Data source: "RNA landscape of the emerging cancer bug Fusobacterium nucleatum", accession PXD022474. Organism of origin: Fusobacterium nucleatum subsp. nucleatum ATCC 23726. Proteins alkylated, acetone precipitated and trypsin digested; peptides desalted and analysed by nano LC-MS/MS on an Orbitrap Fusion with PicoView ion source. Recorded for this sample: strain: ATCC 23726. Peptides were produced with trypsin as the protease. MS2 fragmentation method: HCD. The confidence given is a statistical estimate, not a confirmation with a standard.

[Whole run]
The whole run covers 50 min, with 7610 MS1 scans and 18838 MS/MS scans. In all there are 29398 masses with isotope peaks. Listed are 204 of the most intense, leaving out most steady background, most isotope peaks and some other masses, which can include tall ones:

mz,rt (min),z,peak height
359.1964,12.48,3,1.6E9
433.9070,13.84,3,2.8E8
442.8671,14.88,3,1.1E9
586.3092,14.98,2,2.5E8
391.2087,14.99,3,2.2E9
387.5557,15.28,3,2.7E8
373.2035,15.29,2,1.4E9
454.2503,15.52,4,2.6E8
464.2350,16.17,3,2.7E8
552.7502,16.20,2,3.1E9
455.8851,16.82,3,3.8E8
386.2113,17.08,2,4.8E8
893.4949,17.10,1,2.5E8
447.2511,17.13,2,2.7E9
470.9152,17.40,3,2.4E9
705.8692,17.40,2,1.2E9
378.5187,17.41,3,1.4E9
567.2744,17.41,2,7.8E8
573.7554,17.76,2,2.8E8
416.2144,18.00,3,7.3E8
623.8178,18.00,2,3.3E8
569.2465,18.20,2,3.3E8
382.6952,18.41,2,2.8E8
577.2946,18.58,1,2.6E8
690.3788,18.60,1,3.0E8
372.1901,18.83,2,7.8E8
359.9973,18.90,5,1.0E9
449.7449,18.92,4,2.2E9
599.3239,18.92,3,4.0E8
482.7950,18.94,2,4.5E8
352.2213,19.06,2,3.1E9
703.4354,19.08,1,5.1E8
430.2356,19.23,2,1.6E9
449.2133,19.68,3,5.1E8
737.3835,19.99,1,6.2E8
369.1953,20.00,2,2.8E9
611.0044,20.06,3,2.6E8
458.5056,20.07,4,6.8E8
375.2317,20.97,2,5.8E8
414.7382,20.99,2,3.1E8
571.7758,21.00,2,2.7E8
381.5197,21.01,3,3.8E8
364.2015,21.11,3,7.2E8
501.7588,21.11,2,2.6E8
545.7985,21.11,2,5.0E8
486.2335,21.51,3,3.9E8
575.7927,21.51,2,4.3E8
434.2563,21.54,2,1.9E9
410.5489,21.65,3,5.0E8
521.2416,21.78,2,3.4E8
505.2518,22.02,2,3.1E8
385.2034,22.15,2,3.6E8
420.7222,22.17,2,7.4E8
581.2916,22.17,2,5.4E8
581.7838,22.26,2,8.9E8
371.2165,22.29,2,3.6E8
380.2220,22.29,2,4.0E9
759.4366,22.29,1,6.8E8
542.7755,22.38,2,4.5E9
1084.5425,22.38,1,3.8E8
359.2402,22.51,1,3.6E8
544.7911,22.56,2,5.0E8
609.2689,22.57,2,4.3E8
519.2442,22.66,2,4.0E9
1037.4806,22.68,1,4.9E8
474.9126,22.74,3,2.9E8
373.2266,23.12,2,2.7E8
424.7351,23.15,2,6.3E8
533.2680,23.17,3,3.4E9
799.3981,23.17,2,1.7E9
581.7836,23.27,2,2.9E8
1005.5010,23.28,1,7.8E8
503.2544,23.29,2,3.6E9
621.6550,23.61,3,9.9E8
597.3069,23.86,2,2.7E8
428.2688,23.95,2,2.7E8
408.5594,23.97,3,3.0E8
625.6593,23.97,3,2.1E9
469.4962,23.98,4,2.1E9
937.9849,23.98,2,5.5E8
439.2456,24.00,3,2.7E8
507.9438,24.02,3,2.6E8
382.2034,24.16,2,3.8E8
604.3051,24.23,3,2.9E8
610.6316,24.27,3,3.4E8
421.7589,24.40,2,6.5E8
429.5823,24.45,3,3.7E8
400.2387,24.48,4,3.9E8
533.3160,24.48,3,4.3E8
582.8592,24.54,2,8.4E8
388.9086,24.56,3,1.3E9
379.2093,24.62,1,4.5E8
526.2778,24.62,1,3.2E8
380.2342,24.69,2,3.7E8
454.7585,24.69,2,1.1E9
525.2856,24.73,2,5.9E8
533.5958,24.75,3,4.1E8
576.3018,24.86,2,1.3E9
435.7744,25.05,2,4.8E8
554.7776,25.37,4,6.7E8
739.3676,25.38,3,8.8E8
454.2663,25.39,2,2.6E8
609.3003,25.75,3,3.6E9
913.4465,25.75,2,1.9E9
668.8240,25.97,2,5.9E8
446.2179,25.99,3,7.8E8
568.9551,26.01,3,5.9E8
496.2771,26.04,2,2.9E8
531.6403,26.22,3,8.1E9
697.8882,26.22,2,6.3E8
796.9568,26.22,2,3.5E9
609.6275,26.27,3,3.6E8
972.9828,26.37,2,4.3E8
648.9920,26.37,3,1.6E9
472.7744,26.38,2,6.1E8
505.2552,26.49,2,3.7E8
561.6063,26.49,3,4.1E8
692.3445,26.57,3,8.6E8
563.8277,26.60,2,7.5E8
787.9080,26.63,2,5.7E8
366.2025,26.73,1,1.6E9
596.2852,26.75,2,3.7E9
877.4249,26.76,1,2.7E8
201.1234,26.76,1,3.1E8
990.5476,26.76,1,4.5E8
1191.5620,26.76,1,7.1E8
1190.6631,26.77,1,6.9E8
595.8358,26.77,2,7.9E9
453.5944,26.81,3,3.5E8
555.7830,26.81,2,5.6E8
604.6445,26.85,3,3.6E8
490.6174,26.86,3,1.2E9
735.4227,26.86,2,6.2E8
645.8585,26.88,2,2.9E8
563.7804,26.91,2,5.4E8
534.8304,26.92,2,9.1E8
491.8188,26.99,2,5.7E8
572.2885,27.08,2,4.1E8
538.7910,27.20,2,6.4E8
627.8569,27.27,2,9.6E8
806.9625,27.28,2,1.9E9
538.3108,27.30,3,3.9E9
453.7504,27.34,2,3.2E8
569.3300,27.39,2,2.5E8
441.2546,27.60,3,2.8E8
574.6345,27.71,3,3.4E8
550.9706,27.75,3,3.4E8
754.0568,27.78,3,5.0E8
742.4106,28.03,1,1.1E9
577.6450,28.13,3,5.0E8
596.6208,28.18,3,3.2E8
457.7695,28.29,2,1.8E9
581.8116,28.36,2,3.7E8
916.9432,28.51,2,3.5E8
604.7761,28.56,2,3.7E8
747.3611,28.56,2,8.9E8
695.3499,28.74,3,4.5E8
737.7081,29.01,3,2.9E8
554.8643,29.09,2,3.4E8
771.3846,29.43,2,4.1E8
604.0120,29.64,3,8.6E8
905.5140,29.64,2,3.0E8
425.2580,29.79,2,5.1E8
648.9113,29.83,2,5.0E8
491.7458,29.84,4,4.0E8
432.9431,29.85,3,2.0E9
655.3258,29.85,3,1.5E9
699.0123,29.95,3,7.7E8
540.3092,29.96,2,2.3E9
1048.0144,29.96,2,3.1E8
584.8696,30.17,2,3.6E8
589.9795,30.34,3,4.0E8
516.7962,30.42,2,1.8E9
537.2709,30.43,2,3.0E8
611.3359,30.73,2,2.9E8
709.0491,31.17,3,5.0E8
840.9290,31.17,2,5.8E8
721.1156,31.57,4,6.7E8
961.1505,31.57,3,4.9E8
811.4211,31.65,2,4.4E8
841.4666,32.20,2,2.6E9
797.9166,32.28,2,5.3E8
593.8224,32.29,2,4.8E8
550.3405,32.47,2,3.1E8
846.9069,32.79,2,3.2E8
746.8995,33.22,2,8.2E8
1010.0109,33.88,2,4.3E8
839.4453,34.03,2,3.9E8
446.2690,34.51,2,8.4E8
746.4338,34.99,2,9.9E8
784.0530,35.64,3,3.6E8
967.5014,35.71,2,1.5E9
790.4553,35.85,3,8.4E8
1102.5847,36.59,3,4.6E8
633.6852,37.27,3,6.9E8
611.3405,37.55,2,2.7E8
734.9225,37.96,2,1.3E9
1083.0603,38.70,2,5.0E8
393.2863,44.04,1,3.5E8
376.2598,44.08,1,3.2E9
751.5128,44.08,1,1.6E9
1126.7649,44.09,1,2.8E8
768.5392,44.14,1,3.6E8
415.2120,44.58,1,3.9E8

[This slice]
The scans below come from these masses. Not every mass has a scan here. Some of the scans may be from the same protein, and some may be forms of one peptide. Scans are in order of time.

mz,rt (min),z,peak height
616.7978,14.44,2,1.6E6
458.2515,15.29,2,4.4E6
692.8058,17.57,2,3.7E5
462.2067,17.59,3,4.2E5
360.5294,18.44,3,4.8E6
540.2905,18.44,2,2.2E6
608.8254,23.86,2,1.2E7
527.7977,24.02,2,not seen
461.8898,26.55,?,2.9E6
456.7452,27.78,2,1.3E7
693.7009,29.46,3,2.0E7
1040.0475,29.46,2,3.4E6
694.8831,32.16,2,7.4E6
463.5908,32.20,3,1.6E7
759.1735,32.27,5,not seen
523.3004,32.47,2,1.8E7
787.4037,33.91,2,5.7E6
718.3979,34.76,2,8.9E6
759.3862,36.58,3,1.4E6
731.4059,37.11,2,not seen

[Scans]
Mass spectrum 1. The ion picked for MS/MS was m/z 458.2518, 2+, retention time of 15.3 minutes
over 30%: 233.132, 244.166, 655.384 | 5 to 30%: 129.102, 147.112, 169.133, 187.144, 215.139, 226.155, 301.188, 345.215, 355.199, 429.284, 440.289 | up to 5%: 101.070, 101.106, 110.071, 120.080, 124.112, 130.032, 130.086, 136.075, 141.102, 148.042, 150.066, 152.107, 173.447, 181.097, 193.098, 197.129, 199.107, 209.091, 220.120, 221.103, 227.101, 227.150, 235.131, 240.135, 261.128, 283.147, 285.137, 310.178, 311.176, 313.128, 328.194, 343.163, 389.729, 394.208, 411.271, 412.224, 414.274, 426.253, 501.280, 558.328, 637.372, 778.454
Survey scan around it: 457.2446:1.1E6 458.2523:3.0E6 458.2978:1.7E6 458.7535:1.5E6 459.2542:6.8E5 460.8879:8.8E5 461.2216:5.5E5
Fragment annotation: y1+ +K (147.11) | y2+ +P (244.17) | y3+ +G (301.19) | y4+ +K (429.28) | y5+ +E (558.33) | y6+ +P (655.38) | y6++ (328.19) | b2+ +M[Oxidation]I (261.13) | y1-H2O+ (129.10) | y1-NH3+ (130.09) | y2-H2O+ (226.16) | y4-H2O+ (411.27) | y6-H2O+ (637.37) | b2-CH4SO+ (197.13) | a2+ (233.13) | p-CH4SO++ (426.25) | internal-PEK (355.20) | internal-PEKG (412.22) | imm K (101.11)
Possible identities:
1. M[Oxidation]IPEKGPK (confidence 99%)
From: DUF1858 domain-containing protein (HMPREF0397_1696, D5RER1)

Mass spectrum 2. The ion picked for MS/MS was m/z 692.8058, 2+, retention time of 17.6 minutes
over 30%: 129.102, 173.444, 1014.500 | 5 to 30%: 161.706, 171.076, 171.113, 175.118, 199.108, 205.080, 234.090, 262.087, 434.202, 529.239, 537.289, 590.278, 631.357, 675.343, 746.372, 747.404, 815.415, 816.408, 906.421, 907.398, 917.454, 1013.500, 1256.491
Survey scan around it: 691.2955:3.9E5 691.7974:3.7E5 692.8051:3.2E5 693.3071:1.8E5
Fragment annotation: y2+ +GE (205.08) | y6+ (590.28) | y11+ (1256.49)
Possible identities:
1. KC[Carbamidomethyl]EETFKEGAGE (confidence 90%)
From: DUF1858 domain-containing protein (HMPREF0397_1696, D5RER1)

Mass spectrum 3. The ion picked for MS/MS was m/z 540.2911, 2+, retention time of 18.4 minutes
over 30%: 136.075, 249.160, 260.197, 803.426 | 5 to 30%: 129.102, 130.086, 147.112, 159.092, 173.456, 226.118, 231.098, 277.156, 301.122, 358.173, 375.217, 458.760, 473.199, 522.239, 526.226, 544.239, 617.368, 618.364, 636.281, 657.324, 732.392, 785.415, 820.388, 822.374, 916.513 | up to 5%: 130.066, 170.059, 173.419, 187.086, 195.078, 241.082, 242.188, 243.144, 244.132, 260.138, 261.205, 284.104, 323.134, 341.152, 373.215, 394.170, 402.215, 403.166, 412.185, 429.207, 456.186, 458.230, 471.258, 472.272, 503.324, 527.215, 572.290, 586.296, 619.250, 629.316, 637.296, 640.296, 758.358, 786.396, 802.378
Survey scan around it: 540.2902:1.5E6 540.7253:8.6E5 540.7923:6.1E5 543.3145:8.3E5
Fragment annotation: y1+ +K (147.11) | y2+ +I (260.20) | y3+ +D (375.22) | y4+ +K (503.32) | y5+ +N (617.37) | y6+ +D (732.39) | y7+ +A (803.43) | y7++ (402.22) | y8+ +L (916.51) | y8++ (458.76) | b2+ +YL (277.16) | b7+ (820.39) | y1-H2O+ (129.10) | y1-NH3+ (130.09) | y2-H2O+ (242.19) | y7-H2O+ (785.42) | y7-NH3+ (786.40) | b7-H2O+ (802.38) | b8-H2O++ (458.23) | a2+ (249.16) | internal-NK (243.14) | internal-KD (244.13) | internal-DNK (358.17) | internal-ADNK (429.21) | internal-NKDI (471.26) | internal-DNKD (473.20) | imm Y (136.08)
Possible identities:
1. YLADNKDIK (confidence 99%)
From: DUF1858 domain-containing protein (HMPREF0397_1696, D5RER1)

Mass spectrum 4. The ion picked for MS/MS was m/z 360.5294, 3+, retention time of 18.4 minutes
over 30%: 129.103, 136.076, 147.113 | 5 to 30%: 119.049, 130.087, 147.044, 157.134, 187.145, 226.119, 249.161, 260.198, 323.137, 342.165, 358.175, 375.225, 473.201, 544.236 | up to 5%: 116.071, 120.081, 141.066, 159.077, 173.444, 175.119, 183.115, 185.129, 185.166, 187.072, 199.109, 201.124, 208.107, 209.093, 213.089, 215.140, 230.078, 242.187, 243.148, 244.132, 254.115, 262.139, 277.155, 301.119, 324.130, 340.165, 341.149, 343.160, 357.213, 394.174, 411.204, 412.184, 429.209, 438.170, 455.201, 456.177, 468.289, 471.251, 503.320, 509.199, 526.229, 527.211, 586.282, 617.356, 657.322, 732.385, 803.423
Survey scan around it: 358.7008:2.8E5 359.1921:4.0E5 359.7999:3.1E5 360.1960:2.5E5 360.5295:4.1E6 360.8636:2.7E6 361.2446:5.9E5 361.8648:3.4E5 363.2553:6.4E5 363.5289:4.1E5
The same neutral mass as scan 3, at another charge and at about the same time. The peaks in common include that scan's b2+, y1+, y2+, y3+, y4+, y5+, y6+ and y7+.
Fragment annotation: y1+ +K (147.11) | y2+ +I (260.20) | y3+ +D (375.23) | y4+ +K (503.32) | y5+ +N (617.36) | y6+ +D (732.39) | y7+ +A (803.42) | b2+ +YL (277.16) | y1-H2O+ (129.10) | y1-NH3+ (130.09) | y2-H2O+ (242.19) | y3-H2O+ (357.21) | a2+ (249.16) | internal-LA-CO (157.13) | internal-AD-CO (159.08) | internal-LA (185.13) | internal-AD (187.07) | internal-DN (230.08) | internal-NK (243.15) | internal-KD (244.13) | internal-DNK (358.18) | internal-ADNK (429.21) | internal-DNKD (473.20) | imm Y (136.08)
Possible identities:
1. YLADNKDIK (confidence 99%)
From: DUF1858 domain-containing protein (HMPREF0397_1696, D5RER1)

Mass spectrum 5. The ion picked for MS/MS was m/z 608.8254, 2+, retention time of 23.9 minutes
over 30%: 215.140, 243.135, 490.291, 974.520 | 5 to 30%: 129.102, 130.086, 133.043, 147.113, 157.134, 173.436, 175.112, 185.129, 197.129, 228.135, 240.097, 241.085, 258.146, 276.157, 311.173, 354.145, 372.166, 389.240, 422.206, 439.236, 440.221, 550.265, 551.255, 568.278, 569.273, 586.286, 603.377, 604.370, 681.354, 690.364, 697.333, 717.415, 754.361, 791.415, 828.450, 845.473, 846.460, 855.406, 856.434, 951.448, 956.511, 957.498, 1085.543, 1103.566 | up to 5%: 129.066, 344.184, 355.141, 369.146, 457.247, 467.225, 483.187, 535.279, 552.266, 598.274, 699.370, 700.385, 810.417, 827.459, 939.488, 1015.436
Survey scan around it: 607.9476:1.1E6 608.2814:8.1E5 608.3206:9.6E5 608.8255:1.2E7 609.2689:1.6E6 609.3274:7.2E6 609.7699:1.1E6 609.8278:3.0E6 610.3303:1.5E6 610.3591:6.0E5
Fragment annotation: y1+ +K (147.11) | y2+ +E (276.16) | y3+ +L (389.24) | y4+ +T (490.29) | y5+ +I (603.38) | y6+ +N (717.42) | y7+ +Q (845.47) | y8+ +E (974.52) | y9+ +E (1103.57) | b2+ +LE (243.14) | y1-H2O+ (129.10) | y1-NH3+ (130.09) | y2-H2O+ (258.15) | y6-NH3+ (700.39) | y7-H2O+ (827.46) | y7-NH3+ (828.45) | y8-H2O+ (956.51) | y8-NH3+ (957.50) | y9-H2O+ (1085.54) | a2+ (215.14) | a3+ (344.18) | internal-NI (228.14)
Possible identities:
1. LEEQNITLEK (confidence 99%)
From: DUF1858 domain-containing protein (HMPREF0397_1696, D5RER1)
Apparently also in the isolation window: TTC[Carbamidomethyl]TGVEM[Oxidation]FR (2+, m/z 609.27): y5+ (697.33) | y6+ (754.36) | y7+ (855.41) | y8+ (1015.44)

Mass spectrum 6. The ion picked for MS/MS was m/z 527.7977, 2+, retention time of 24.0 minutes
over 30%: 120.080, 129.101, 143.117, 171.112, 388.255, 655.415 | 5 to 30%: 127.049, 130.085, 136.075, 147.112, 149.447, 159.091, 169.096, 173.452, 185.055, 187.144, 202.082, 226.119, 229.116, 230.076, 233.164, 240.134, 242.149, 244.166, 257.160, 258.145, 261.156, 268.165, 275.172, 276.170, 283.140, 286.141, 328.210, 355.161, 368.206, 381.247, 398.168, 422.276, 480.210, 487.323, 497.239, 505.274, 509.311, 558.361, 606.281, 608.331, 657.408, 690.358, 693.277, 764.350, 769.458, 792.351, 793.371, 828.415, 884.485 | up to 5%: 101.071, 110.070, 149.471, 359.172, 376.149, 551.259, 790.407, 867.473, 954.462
Fragment annotation: y1+ +K (147.11) | y2+ +Q (275.17) | y3+ +L (388.26) | y4+ +V (487.32) | y5+ +A (558.36) | y6+ +P (655.42) | y6++ (328.21) | y7+ +N (769.46) | y8+ +D (884.49) | b2+ +GL (171.11) | b3+ +D (286.14) | b5+ +NP (497.24) | y1-H2O+ (129.10) | y1-NH3+ (130.09) | y2-H2O+ (257.16) | b5-NH3+ (480.21) | a2+ (143.12) | a3+ (258.15) | internal-PA (169.10) | internal-DN-CO (202.08) | internal-DN (230.08) | internal-LQ (242.15) | internal-PAV (268.17) | internal-NPA (283.14) | internal-PAVL (381.25) | internal-DNPA (398.17) | internal-PAVLQ (509.31) | imm Q (101.07)
Possible identities:
1. GLDNPAVLQK (confidence 99%)
From: DUF1858 domain-containing protein (HMPREF0397_1696, D5RER1)

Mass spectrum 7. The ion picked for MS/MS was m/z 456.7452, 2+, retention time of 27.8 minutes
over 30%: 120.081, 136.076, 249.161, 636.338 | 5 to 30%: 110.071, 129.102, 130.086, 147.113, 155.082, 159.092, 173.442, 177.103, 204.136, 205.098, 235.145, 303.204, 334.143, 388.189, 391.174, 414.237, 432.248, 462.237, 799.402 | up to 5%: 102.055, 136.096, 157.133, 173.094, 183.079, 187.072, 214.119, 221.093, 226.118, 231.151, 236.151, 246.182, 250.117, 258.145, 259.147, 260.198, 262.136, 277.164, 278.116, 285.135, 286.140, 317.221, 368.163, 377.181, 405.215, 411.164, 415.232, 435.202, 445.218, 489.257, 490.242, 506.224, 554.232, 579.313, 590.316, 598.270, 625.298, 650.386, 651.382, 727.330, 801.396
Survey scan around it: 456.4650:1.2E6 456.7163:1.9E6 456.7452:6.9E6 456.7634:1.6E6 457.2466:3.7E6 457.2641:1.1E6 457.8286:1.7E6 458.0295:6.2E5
Fragment annotation: y1+ +K (147.11) | y2+ +V (246.18) | y3+ +G (303.20) | y4+ +E (432.25) | y5+ +F (579.31) | y6+ +G (636.34) | y7+ +Y (799.40) | y1-H2O+ (129.10) | y1-NH3+ (130.09) | y4-H2O+ (414.24) | b2-H2O+ (259.15) | a2+ (249.16) | internal-GF-CO (177.10) | internal-EG (187.07) | internal-GF (205.10) | internal-YG (221.09) | internal-EGV (286.14) | internal-GFE (334.14) | internal-YGF (368.16) | imm E (102.06) | imm F (120.08) | imm Y (136.08)
Possible identities:
1. LYGFEGVK (confidence 99%)
From: DUF1858 domain-containing protein (HMPREF0397_1696, D5RER1)

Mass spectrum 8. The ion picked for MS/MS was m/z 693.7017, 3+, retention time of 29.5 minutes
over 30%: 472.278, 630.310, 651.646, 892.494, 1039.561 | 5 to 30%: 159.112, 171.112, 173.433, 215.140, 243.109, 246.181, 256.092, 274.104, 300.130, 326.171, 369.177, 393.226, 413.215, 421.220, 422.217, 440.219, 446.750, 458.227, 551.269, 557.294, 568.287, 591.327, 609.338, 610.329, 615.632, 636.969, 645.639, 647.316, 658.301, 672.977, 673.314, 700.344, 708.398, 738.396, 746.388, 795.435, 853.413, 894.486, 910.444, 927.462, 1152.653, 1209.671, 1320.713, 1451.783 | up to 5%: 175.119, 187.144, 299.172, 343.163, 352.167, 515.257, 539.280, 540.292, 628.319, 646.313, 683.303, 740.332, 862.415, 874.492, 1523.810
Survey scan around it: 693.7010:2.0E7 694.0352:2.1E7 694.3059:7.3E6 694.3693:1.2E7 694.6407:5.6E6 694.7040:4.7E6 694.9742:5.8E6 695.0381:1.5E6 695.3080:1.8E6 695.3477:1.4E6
Fragment annotation: y2+ +VK (246.18) | y4+ +PE (472.28) | y5+ +H (609.34) | y6+ +V (708.40) | y7+ +S (795.44) | y8+ +P (892.49) | y8++ (446.75) | y9+ +F (1039.56) | y10+ +L (1152.65) | y11+ +G (1209.67) | y13+ +NQ (1451.78) | b2+ +AV (171.11) | b4+ +GD (343.16) | b6+ +TL (557.29) | b7+ +A (628.32) | b10+ +NQG (927.46) | y5-H2O+ (591.33) | y8-H2O+ (874.49) | y12-NH3+ (1320.71) | b6-H2O+ (539.28) | b7-H2O+ (610.33) | b9-NH3+ (853.41) | b10-NH3+ (910.44) | internal-TL-CO (187.14) | internal-TL (215.14) | internal-NQ (243.11) | internal-GDT-H2O (256.09) | internal-GDT (274.10) | internal-LAN (299.17) | internal-NQG (300.13) | internal-PEV (326.17) | internal-NQGL (413.22) | internal-PSVH (421.22) | internal-PSVHPE (647.32)
Possible identities:
1. AVGDTLANQGLFPSVHPEVK (confidence 99%)
From: DUF1858 domain-containing protein (HMPREF0397_1696, D5RER1)

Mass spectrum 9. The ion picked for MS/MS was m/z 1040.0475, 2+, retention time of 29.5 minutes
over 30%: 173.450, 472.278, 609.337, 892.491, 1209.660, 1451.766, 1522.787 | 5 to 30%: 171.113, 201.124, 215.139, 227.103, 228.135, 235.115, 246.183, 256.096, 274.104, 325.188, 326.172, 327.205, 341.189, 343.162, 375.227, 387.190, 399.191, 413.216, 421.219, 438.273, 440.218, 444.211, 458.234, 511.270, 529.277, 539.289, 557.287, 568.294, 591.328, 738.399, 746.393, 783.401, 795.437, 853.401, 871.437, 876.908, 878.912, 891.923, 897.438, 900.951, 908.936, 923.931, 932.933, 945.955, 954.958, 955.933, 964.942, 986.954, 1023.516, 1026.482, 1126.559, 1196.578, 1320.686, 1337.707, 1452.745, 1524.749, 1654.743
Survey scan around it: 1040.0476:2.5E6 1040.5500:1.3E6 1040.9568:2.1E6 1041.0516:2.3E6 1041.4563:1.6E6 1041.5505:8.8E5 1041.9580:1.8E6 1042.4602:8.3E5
The same neutral mass as scan 8, in a different charge state and at about the same time. Shared peaks include scan 8's b4+, y2+, y4+, y5+, y7+, y8+, y11+ and y13+.
Fragment annotation: y2+ +VK (246.18) | y3+ +E (375.23) | y4+ +P (472.28) | y5+ +H (609.34) | y7+ +SV (795.44) | y8+ +P (892.49) | y11+ +GLF (1209.66) | y13+ +NQ (1451.77) | b2+ +AV (171.11) | b3+ +G (228.14) | b4+ +D (343.16) | b5+ +T (444.21) | y5-H2O+ (591.33) | y12-NH3+ (1320.69) | b6-H2O+ (539.29) | b9-NH3+ (853.40) | b11-NH3+ (1023.52) | b15-H2O+ (1452.75) | internal-TL (215.14) | internal-PE (227.10) | internal-GDT-H2O (256.10) | internal-GDT (274.10) | internal-PEV (326.17) | internal-GDTL (387.19) | internal-NQGL (413.22) | internal-PSVH (421.22)
Possible identities:
1. AVGDTLANQGLFPSVHPEVK (confidence 99%)
From: DUF1858 domain-containing protein (HMPREF0397_1696, D5RER1)

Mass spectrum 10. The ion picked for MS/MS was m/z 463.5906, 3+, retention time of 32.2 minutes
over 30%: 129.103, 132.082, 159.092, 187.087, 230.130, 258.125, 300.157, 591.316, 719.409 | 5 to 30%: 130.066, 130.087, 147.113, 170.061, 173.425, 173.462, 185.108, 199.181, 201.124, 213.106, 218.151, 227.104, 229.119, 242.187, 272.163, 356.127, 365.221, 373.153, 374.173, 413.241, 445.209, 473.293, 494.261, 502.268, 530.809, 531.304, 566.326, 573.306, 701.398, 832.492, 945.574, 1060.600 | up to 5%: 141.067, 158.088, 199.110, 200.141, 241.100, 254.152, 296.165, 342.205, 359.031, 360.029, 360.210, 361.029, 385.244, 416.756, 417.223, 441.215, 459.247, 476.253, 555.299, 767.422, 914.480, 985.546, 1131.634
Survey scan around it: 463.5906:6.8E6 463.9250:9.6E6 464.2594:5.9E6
Fragment annotation: y1+ +K (147.11) | y2+ +A (218.15) | y3+ +F (365.22) | y4+ +E (494.26) | y5+ +P (591.32) | y5++ (296.17) | y6+ +K (719.41) | y6++ (360.21) | y7+ +L (832.49) | y7++ (416.76) | y8+ +L (945.57) | y8++ (473.29) | y9+ +D (1060.60) | y9++ (530.81) | y10+ +A (1131.63) | y10++ (566.33) | b2+ +AW (258.13) | y1-H2O+ (129.10) | y1-NH3+ (130.09) | y2-H2O+ (200.14) | y2-NH3+ (201.12) | y4-H2O+ (476.25) | y5-H2O+ (573.31) | y6-H2O+ (701.40) | a2+ (230.13) | internal-PE-CO (199.11) | internal-PE (227.10) | internal-DL (229.12) | internal-LK (242.19) | internal-ADL (300.16) | internal-DLL (342.21) | internal-WAD (373.15) | internal-PEF (374.17) | internal-ADLL (413.24) | internal-PEFA (445.21) | internal-KPEF (502.27) | imm W (159.09)
Possible identities:
1. AWADLLKPEFAK (confidence 99%)
From: DUF1858 domain-containing protein (HMPREF0397_1696, D5RER1)

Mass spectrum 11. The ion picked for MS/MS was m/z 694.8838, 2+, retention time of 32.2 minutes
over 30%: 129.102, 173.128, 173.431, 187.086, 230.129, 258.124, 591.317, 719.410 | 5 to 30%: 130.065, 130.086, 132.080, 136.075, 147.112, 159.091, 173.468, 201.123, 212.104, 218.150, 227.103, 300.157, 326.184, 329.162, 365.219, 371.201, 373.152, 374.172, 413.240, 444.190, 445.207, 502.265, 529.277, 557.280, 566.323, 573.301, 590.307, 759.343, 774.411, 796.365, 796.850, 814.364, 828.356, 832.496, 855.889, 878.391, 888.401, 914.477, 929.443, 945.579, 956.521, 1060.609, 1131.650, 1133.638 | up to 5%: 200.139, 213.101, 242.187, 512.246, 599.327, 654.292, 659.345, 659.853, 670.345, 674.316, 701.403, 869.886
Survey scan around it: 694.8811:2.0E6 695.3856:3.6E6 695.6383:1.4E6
Same neutral mass as scan 10, in a different charge state and at about the same time. Shared peaks include that scan's y3+, y5+, y6+, y7+, y8+, y9+, y10+ and y10++.
Fragment annotation: y1+ +K (147.11) | y2+ +A (218.15) | y3+ +F (365.22) | y5+ +PE (591.32) | y6+ +K (719.41) | y7+ +L (832.50) | y8+ +L (945.58) | y9+ +D (1060.61) | y10+ +A (1131.65) | y10++ (566.32) | b2+ +AW (258.12) | b3+ +A (329.16) | b4+ +D (444.19) | b5+ +L (557.28) | y1-H2O+ (129.10) | y1-NH3+ (130.09) | y2-H2O+ (200.14) | y2-NH3+ (201.12) | y5-H2O+ (573.30) | y6-H2O+ (701.40) | a2+ (230.13) | a5+ (529.28) | internal-PE (227.10) | internal-LK (242.19) | internal-ADL (300.16) | internal-WAD (373.15) | internal-PEF (374.17) | internal-ADLL (413.24) | internal-PEFA (445.21) | internal-KPEF (502.27) | imm W (159.09)
Possible identities:
1. AWADLLKPEFAK (confidence 99%)
From: DUF1858 domain-containing protein (HMPREF0397_1696, D5RER1)

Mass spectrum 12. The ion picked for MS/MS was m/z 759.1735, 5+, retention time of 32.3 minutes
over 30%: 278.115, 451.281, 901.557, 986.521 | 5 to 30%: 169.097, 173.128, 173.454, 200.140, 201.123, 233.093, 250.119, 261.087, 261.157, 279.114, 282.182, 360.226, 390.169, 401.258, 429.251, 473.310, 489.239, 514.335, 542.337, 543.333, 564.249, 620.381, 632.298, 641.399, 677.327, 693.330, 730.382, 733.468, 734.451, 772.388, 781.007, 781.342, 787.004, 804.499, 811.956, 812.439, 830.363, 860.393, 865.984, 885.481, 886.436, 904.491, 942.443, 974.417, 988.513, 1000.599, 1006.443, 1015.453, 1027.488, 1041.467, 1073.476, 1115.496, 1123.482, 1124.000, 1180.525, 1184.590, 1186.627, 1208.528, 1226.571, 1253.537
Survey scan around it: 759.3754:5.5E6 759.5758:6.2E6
Fragment annotation: y2+ +NK (261.16) | y3+ +V (360.23) | y4+ +I (473.31) | y5+ +F (620.38) | y6+ +I (733.47) | y7+ +A (804.50) | y8+ +P (901.56) | y8++ (451.28) | y18++ (988.51) | b2+ +YN (278.12) | b14++ (860.39) | b2-NH3+ (261.09) | b21-NH3++ (1253.54) | a2+ (250.12) | internal-PAI (282.18) | internal-PAIF (429.25) | internal-PAIFI (542.34)
Possible identities:
1. YNTDFDNENIHLKDPHGDYSM[Oxidation]IGVVPAIFIVNK (confidence 90%)
From: DUF1858 domain-containing protein (HMPREF0397_1696, D5RER1)

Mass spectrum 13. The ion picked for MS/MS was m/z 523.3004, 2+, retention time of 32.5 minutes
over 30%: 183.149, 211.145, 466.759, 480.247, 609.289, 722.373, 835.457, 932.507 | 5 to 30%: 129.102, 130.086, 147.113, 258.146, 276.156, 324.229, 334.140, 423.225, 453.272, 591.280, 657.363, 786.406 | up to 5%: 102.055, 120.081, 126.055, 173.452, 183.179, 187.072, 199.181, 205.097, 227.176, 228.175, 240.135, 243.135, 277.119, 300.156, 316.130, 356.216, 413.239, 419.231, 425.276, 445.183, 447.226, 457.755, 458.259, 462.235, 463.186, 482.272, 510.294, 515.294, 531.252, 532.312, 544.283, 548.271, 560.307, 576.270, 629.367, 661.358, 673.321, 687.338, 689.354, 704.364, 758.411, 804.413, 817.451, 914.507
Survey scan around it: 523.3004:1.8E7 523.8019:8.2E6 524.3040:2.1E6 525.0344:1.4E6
Fragment annotation: y1+ +K (147.11) | y2+ +E (276.16) | y3+ +F (423.23) | y4+ +G (480.25) | y5+ +E (609.29) | y6+ +L (722.37) | y7+ +L (835.46) | y8+ +P (932.51) | y8++ (466.76) | b2+ +IP (211.15) | b3+ +L (324.23) | y1-H2O+ (129.10) | y1-NH3+ (130.09) | y2-H2O+ (258.15) | y4-H2O+ (462.24) | y5-H2O+ (591.28) | y6-H2O+ (704.36) | y7-H2O+ (817.45) | y8-H2O+ (914.51) | y8-H2O++ (457.76) | a2+ (183.15) | internal-EG (187.07) | internal-LL-CO (199.18) | internal-GF (205.10) | internal-LL (227.18) | internal-LE (243.14) | internal-FE (277.12) | internal-LEG (300.16) | internal-EGF-H2O (316.13) | internal-EGF (334.14) | internal-LLE (356.22) | internal-LLEG (413.24) | internal-LEGF (447.23) | internal-PLLE (453.27) | internal-EGFE (463.19) | internal-PLLEG (510.29) | internal-PLLEGF (657.36) | imm E (102.06) | imm F (120.08) | y8-H2O++ iso1 (458.26)
Possible identities:
1. IPLLEGFEK (confidence 99%)
From: DUF1858 domain-containing protein (HMPREF0397_1696, D5RER1)

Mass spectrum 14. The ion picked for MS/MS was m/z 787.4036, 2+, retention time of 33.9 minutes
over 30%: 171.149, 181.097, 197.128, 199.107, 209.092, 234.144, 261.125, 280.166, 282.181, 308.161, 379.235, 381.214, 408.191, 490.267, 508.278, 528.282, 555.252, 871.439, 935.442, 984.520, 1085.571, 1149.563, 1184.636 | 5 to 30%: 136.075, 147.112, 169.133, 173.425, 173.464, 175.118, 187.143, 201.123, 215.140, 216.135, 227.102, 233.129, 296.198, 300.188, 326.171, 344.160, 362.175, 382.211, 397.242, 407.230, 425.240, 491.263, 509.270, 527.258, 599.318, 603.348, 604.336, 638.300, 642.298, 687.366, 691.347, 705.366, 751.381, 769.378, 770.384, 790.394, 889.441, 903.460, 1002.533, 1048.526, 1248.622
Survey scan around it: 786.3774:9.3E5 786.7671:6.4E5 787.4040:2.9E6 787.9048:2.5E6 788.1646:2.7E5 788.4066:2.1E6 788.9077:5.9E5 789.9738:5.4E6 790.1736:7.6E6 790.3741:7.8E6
Fragment annotation: y1+ +K (147.11) | y2+ +S (234.14) | y3+ +F (381.21) | y4+ +F (528.28) | y5+ +Y (691.35) | y7+ +M[Oxidation]P (935.44) | y8+ +I (1048.53) | y9+ +T (1149.56) | y10+ +V (1248.62) | b2+ +EP (227.10) | b3+ +V (326.17) | b4+ +V (425.24) | y2-H2O+ (216.14) | y6-H2O+ (770.38) | y7-CH4SO+ (871.44) | y8-CH4SO+ (984.52) | y9-CH4SO+ (1085.57) | y10-CH4SO+ (1184.64) | b2-H2O+ (209.09) | b3-H2O+ (308.16) | b4-H2O+ (407.23) | b5-H2O+ (508.28) | a2+ (199.11) | a4+ (397.24) | internal-PVV (296.20) | internal-TIM[Oxidation] (362.18) | internal-PYF (408.19) | imm Y (136.08)
Possible identities:
1. EPVVTIM[Oxidation]PYFFSK (confidence 99%)
From: DUF1858 domain-containing protein (HMPREF0397_1696, D5RER1)

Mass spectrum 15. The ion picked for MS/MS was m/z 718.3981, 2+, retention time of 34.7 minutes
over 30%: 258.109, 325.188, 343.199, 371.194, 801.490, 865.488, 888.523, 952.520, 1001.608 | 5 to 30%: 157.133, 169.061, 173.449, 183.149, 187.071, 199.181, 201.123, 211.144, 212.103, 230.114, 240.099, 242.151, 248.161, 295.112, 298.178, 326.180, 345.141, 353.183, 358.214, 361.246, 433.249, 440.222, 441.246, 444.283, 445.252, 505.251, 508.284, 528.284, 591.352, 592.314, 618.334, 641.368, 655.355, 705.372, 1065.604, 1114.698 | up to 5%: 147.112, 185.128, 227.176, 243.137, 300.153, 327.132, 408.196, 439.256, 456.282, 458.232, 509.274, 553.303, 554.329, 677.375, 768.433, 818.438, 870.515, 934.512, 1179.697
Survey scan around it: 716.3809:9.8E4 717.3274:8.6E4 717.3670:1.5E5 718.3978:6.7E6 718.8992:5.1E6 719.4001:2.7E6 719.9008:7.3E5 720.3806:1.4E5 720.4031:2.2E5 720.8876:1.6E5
Fragment annotation: y1+ +K (147.11) | y2+ +T (248.16) | y3+ +L (361.25) | y4+ +M[Oxidation] (508.28) | y5+ +F (655.36) | y6+ +I (768.43) | y7+ +P (865.49) | y7++ (433.25) | y8+ +S (952.52) | y9+ +I (1065.60) | b2+ +EG (187.07) | b3+ +A (258.11) | b4+ +I (371.19) | y4-CH4SO+ (444.28) | y5-CH4SO+ (591.35) | y7-CH4SO+ (801.49) | y8-CH4SO+ (888.52) | y8-H2O+ (934.51) | y9-CH4SO+ (1001.61) | b2-H2O+ (169.06) | b3-H2O+ (240.10) | b4-H2O+ (353.18) | b6-H2O+ (553.30) | a3+ (230.11) | a4+ (343.20) | internal-AI-CO (157.13) | internal-PI-CO (183.15) | internal-AI (185.13) | internal-II-CO (199.18) | internal-IS (201.12) | internal-PI (211.14) | internal-II (227.18) | internal-GAI (242.15) | internal-FM[Oxidation] (295.11) | internal-ISP (298.18) | internal-PIF (358.21) | internal-IFM[Oxidation] (408.20) | internal-PIFM[Oxidation] (505.25) | internal-PIFM[Oxidation]L (618.33)
Possible identities:
1. EGAIISPIFM[Oxidation]LTK (confidence 99%)
From: DUF1858 domain-containing protein (HMPREF0397_1696, D5RER1)

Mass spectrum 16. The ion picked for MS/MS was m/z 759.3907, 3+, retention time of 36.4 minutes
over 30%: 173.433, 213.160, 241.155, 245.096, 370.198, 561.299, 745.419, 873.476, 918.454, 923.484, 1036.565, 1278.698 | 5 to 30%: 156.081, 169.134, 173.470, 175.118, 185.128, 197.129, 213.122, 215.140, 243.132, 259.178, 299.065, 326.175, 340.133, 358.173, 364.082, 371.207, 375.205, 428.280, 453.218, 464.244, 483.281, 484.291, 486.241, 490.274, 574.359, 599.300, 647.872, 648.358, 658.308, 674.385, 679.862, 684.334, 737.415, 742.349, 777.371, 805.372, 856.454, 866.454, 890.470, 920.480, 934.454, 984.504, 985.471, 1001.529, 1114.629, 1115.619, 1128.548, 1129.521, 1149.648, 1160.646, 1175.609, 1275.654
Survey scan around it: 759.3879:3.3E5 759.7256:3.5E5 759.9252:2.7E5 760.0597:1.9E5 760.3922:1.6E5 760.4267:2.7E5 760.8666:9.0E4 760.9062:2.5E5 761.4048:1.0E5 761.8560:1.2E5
Fragment annotation: y1+ +R (175.12) | y5+ (561.30) | y6+ +I (674.39) | y7+ +A (745.42) | y8+ +Q (873.48) | y9+ +Q (1001.53) | y10+ +L (1114.63) | y12++ +PM[Oxidation] (679.86) | b6+ (658.31) | b7+ +F (805.37) | b8+ +I (918.45) | y8-NH3+ (856.45) | y9-NH3+ (984.50) | internal-PM[Oxidation]LQ (486.24)
Possible identities:
1. KEDVDAFIPM[Oxidation]LQQAIASVER (confidence 99%)
From: DUF1858 domain-containing protein (HMPREF0397_1696, D5RER1)

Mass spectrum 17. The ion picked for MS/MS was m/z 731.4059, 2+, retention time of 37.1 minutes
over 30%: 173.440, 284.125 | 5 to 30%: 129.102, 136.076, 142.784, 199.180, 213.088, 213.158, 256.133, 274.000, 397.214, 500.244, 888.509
Fragment annotation: no ion series assigned
Possible identities: unidentified

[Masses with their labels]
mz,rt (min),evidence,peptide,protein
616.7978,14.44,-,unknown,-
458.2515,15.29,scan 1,M[Oxidation]IPEKGPK,DUF1858 domain-containing protein (D5RER1)
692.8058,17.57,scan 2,KC[Carbamidomethyl]EETFKEGAGE,DUF1858 domain-containing protein (D5RER1)
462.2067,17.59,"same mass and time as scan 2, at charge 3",KC[Carbamidomethyl]EETFKEGAGE,DUF1858 domain-containing protein (D5RER1)
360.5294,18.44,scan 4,YLADNKDIK,DUF1858 domain-containing protein (D5RER1)
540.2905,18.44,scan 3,YLADNKDIK,DUF1858 domain-containing protein (D5RER1)
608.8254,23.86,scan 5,LEEQNITLEK,DUF1858 domain-containing protein (D5RER1)
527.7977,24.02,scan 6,GLDNPAVLQK,DUF1858 domain-containing protein (D5RER1)
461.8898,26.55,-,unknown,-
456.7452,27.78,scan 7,LYGFEGVK,DUF1858 domain-containing protein (D5RER1)
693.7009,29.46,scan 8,AVGDTLANQGLFPSVHPEVK,DUF1858 domain-containing protein (D5RER1)
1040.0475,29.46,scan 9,AVGDTLANQGLFPSVHPEVK,DUF1858 domain-containing protein (D5RER1)
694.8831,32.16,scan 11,AWADLLKPEFAK,DUF1858 domain-containing protein (D5RER1)
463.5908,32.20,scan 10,AWADLLKPEFAK,DUF1858 domain-containing protein (D5RER1)
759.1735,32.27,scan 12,YNTDFDNENIHLKDPHGDYSM[Oxidation]IGVVPAIFIVNK,DUF1858 domain-containing protein (D5RER1)
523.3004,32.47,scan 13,IPLLEGFEK,DUF1858 domain-containing protein (D5RER1)
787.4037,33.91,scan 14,EPVVTIM[Oxidation]PYFFSK,DUF1858 domain-containing protein (D5RER1)
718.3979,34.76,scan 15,EGAIISPIFM[Oxidation]LTK,DUF1858 domain-containing protein (D5RER1)
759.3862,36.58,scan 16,KEDVDAFIPM[Oxidation]LQQAIASVER,DUF1858 domain-containing protein (D5RER1)
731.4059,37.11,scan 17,unknown,-

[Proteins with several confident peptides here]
- Scans 1, 2, 3, 4, 5, 6, 7, 8, 9, 10, 11, 12, 13, 14, 15 and 16: 13 peptides of DUF1858 domain-containing protein (HMPREF0397_1696, D5RER1). These scans cover residues 30-49, 55-74, 94-111, 175-207, 218-229, 251-258, 278-298, 305-317, 335-354 and 381-392 of its 392 residues.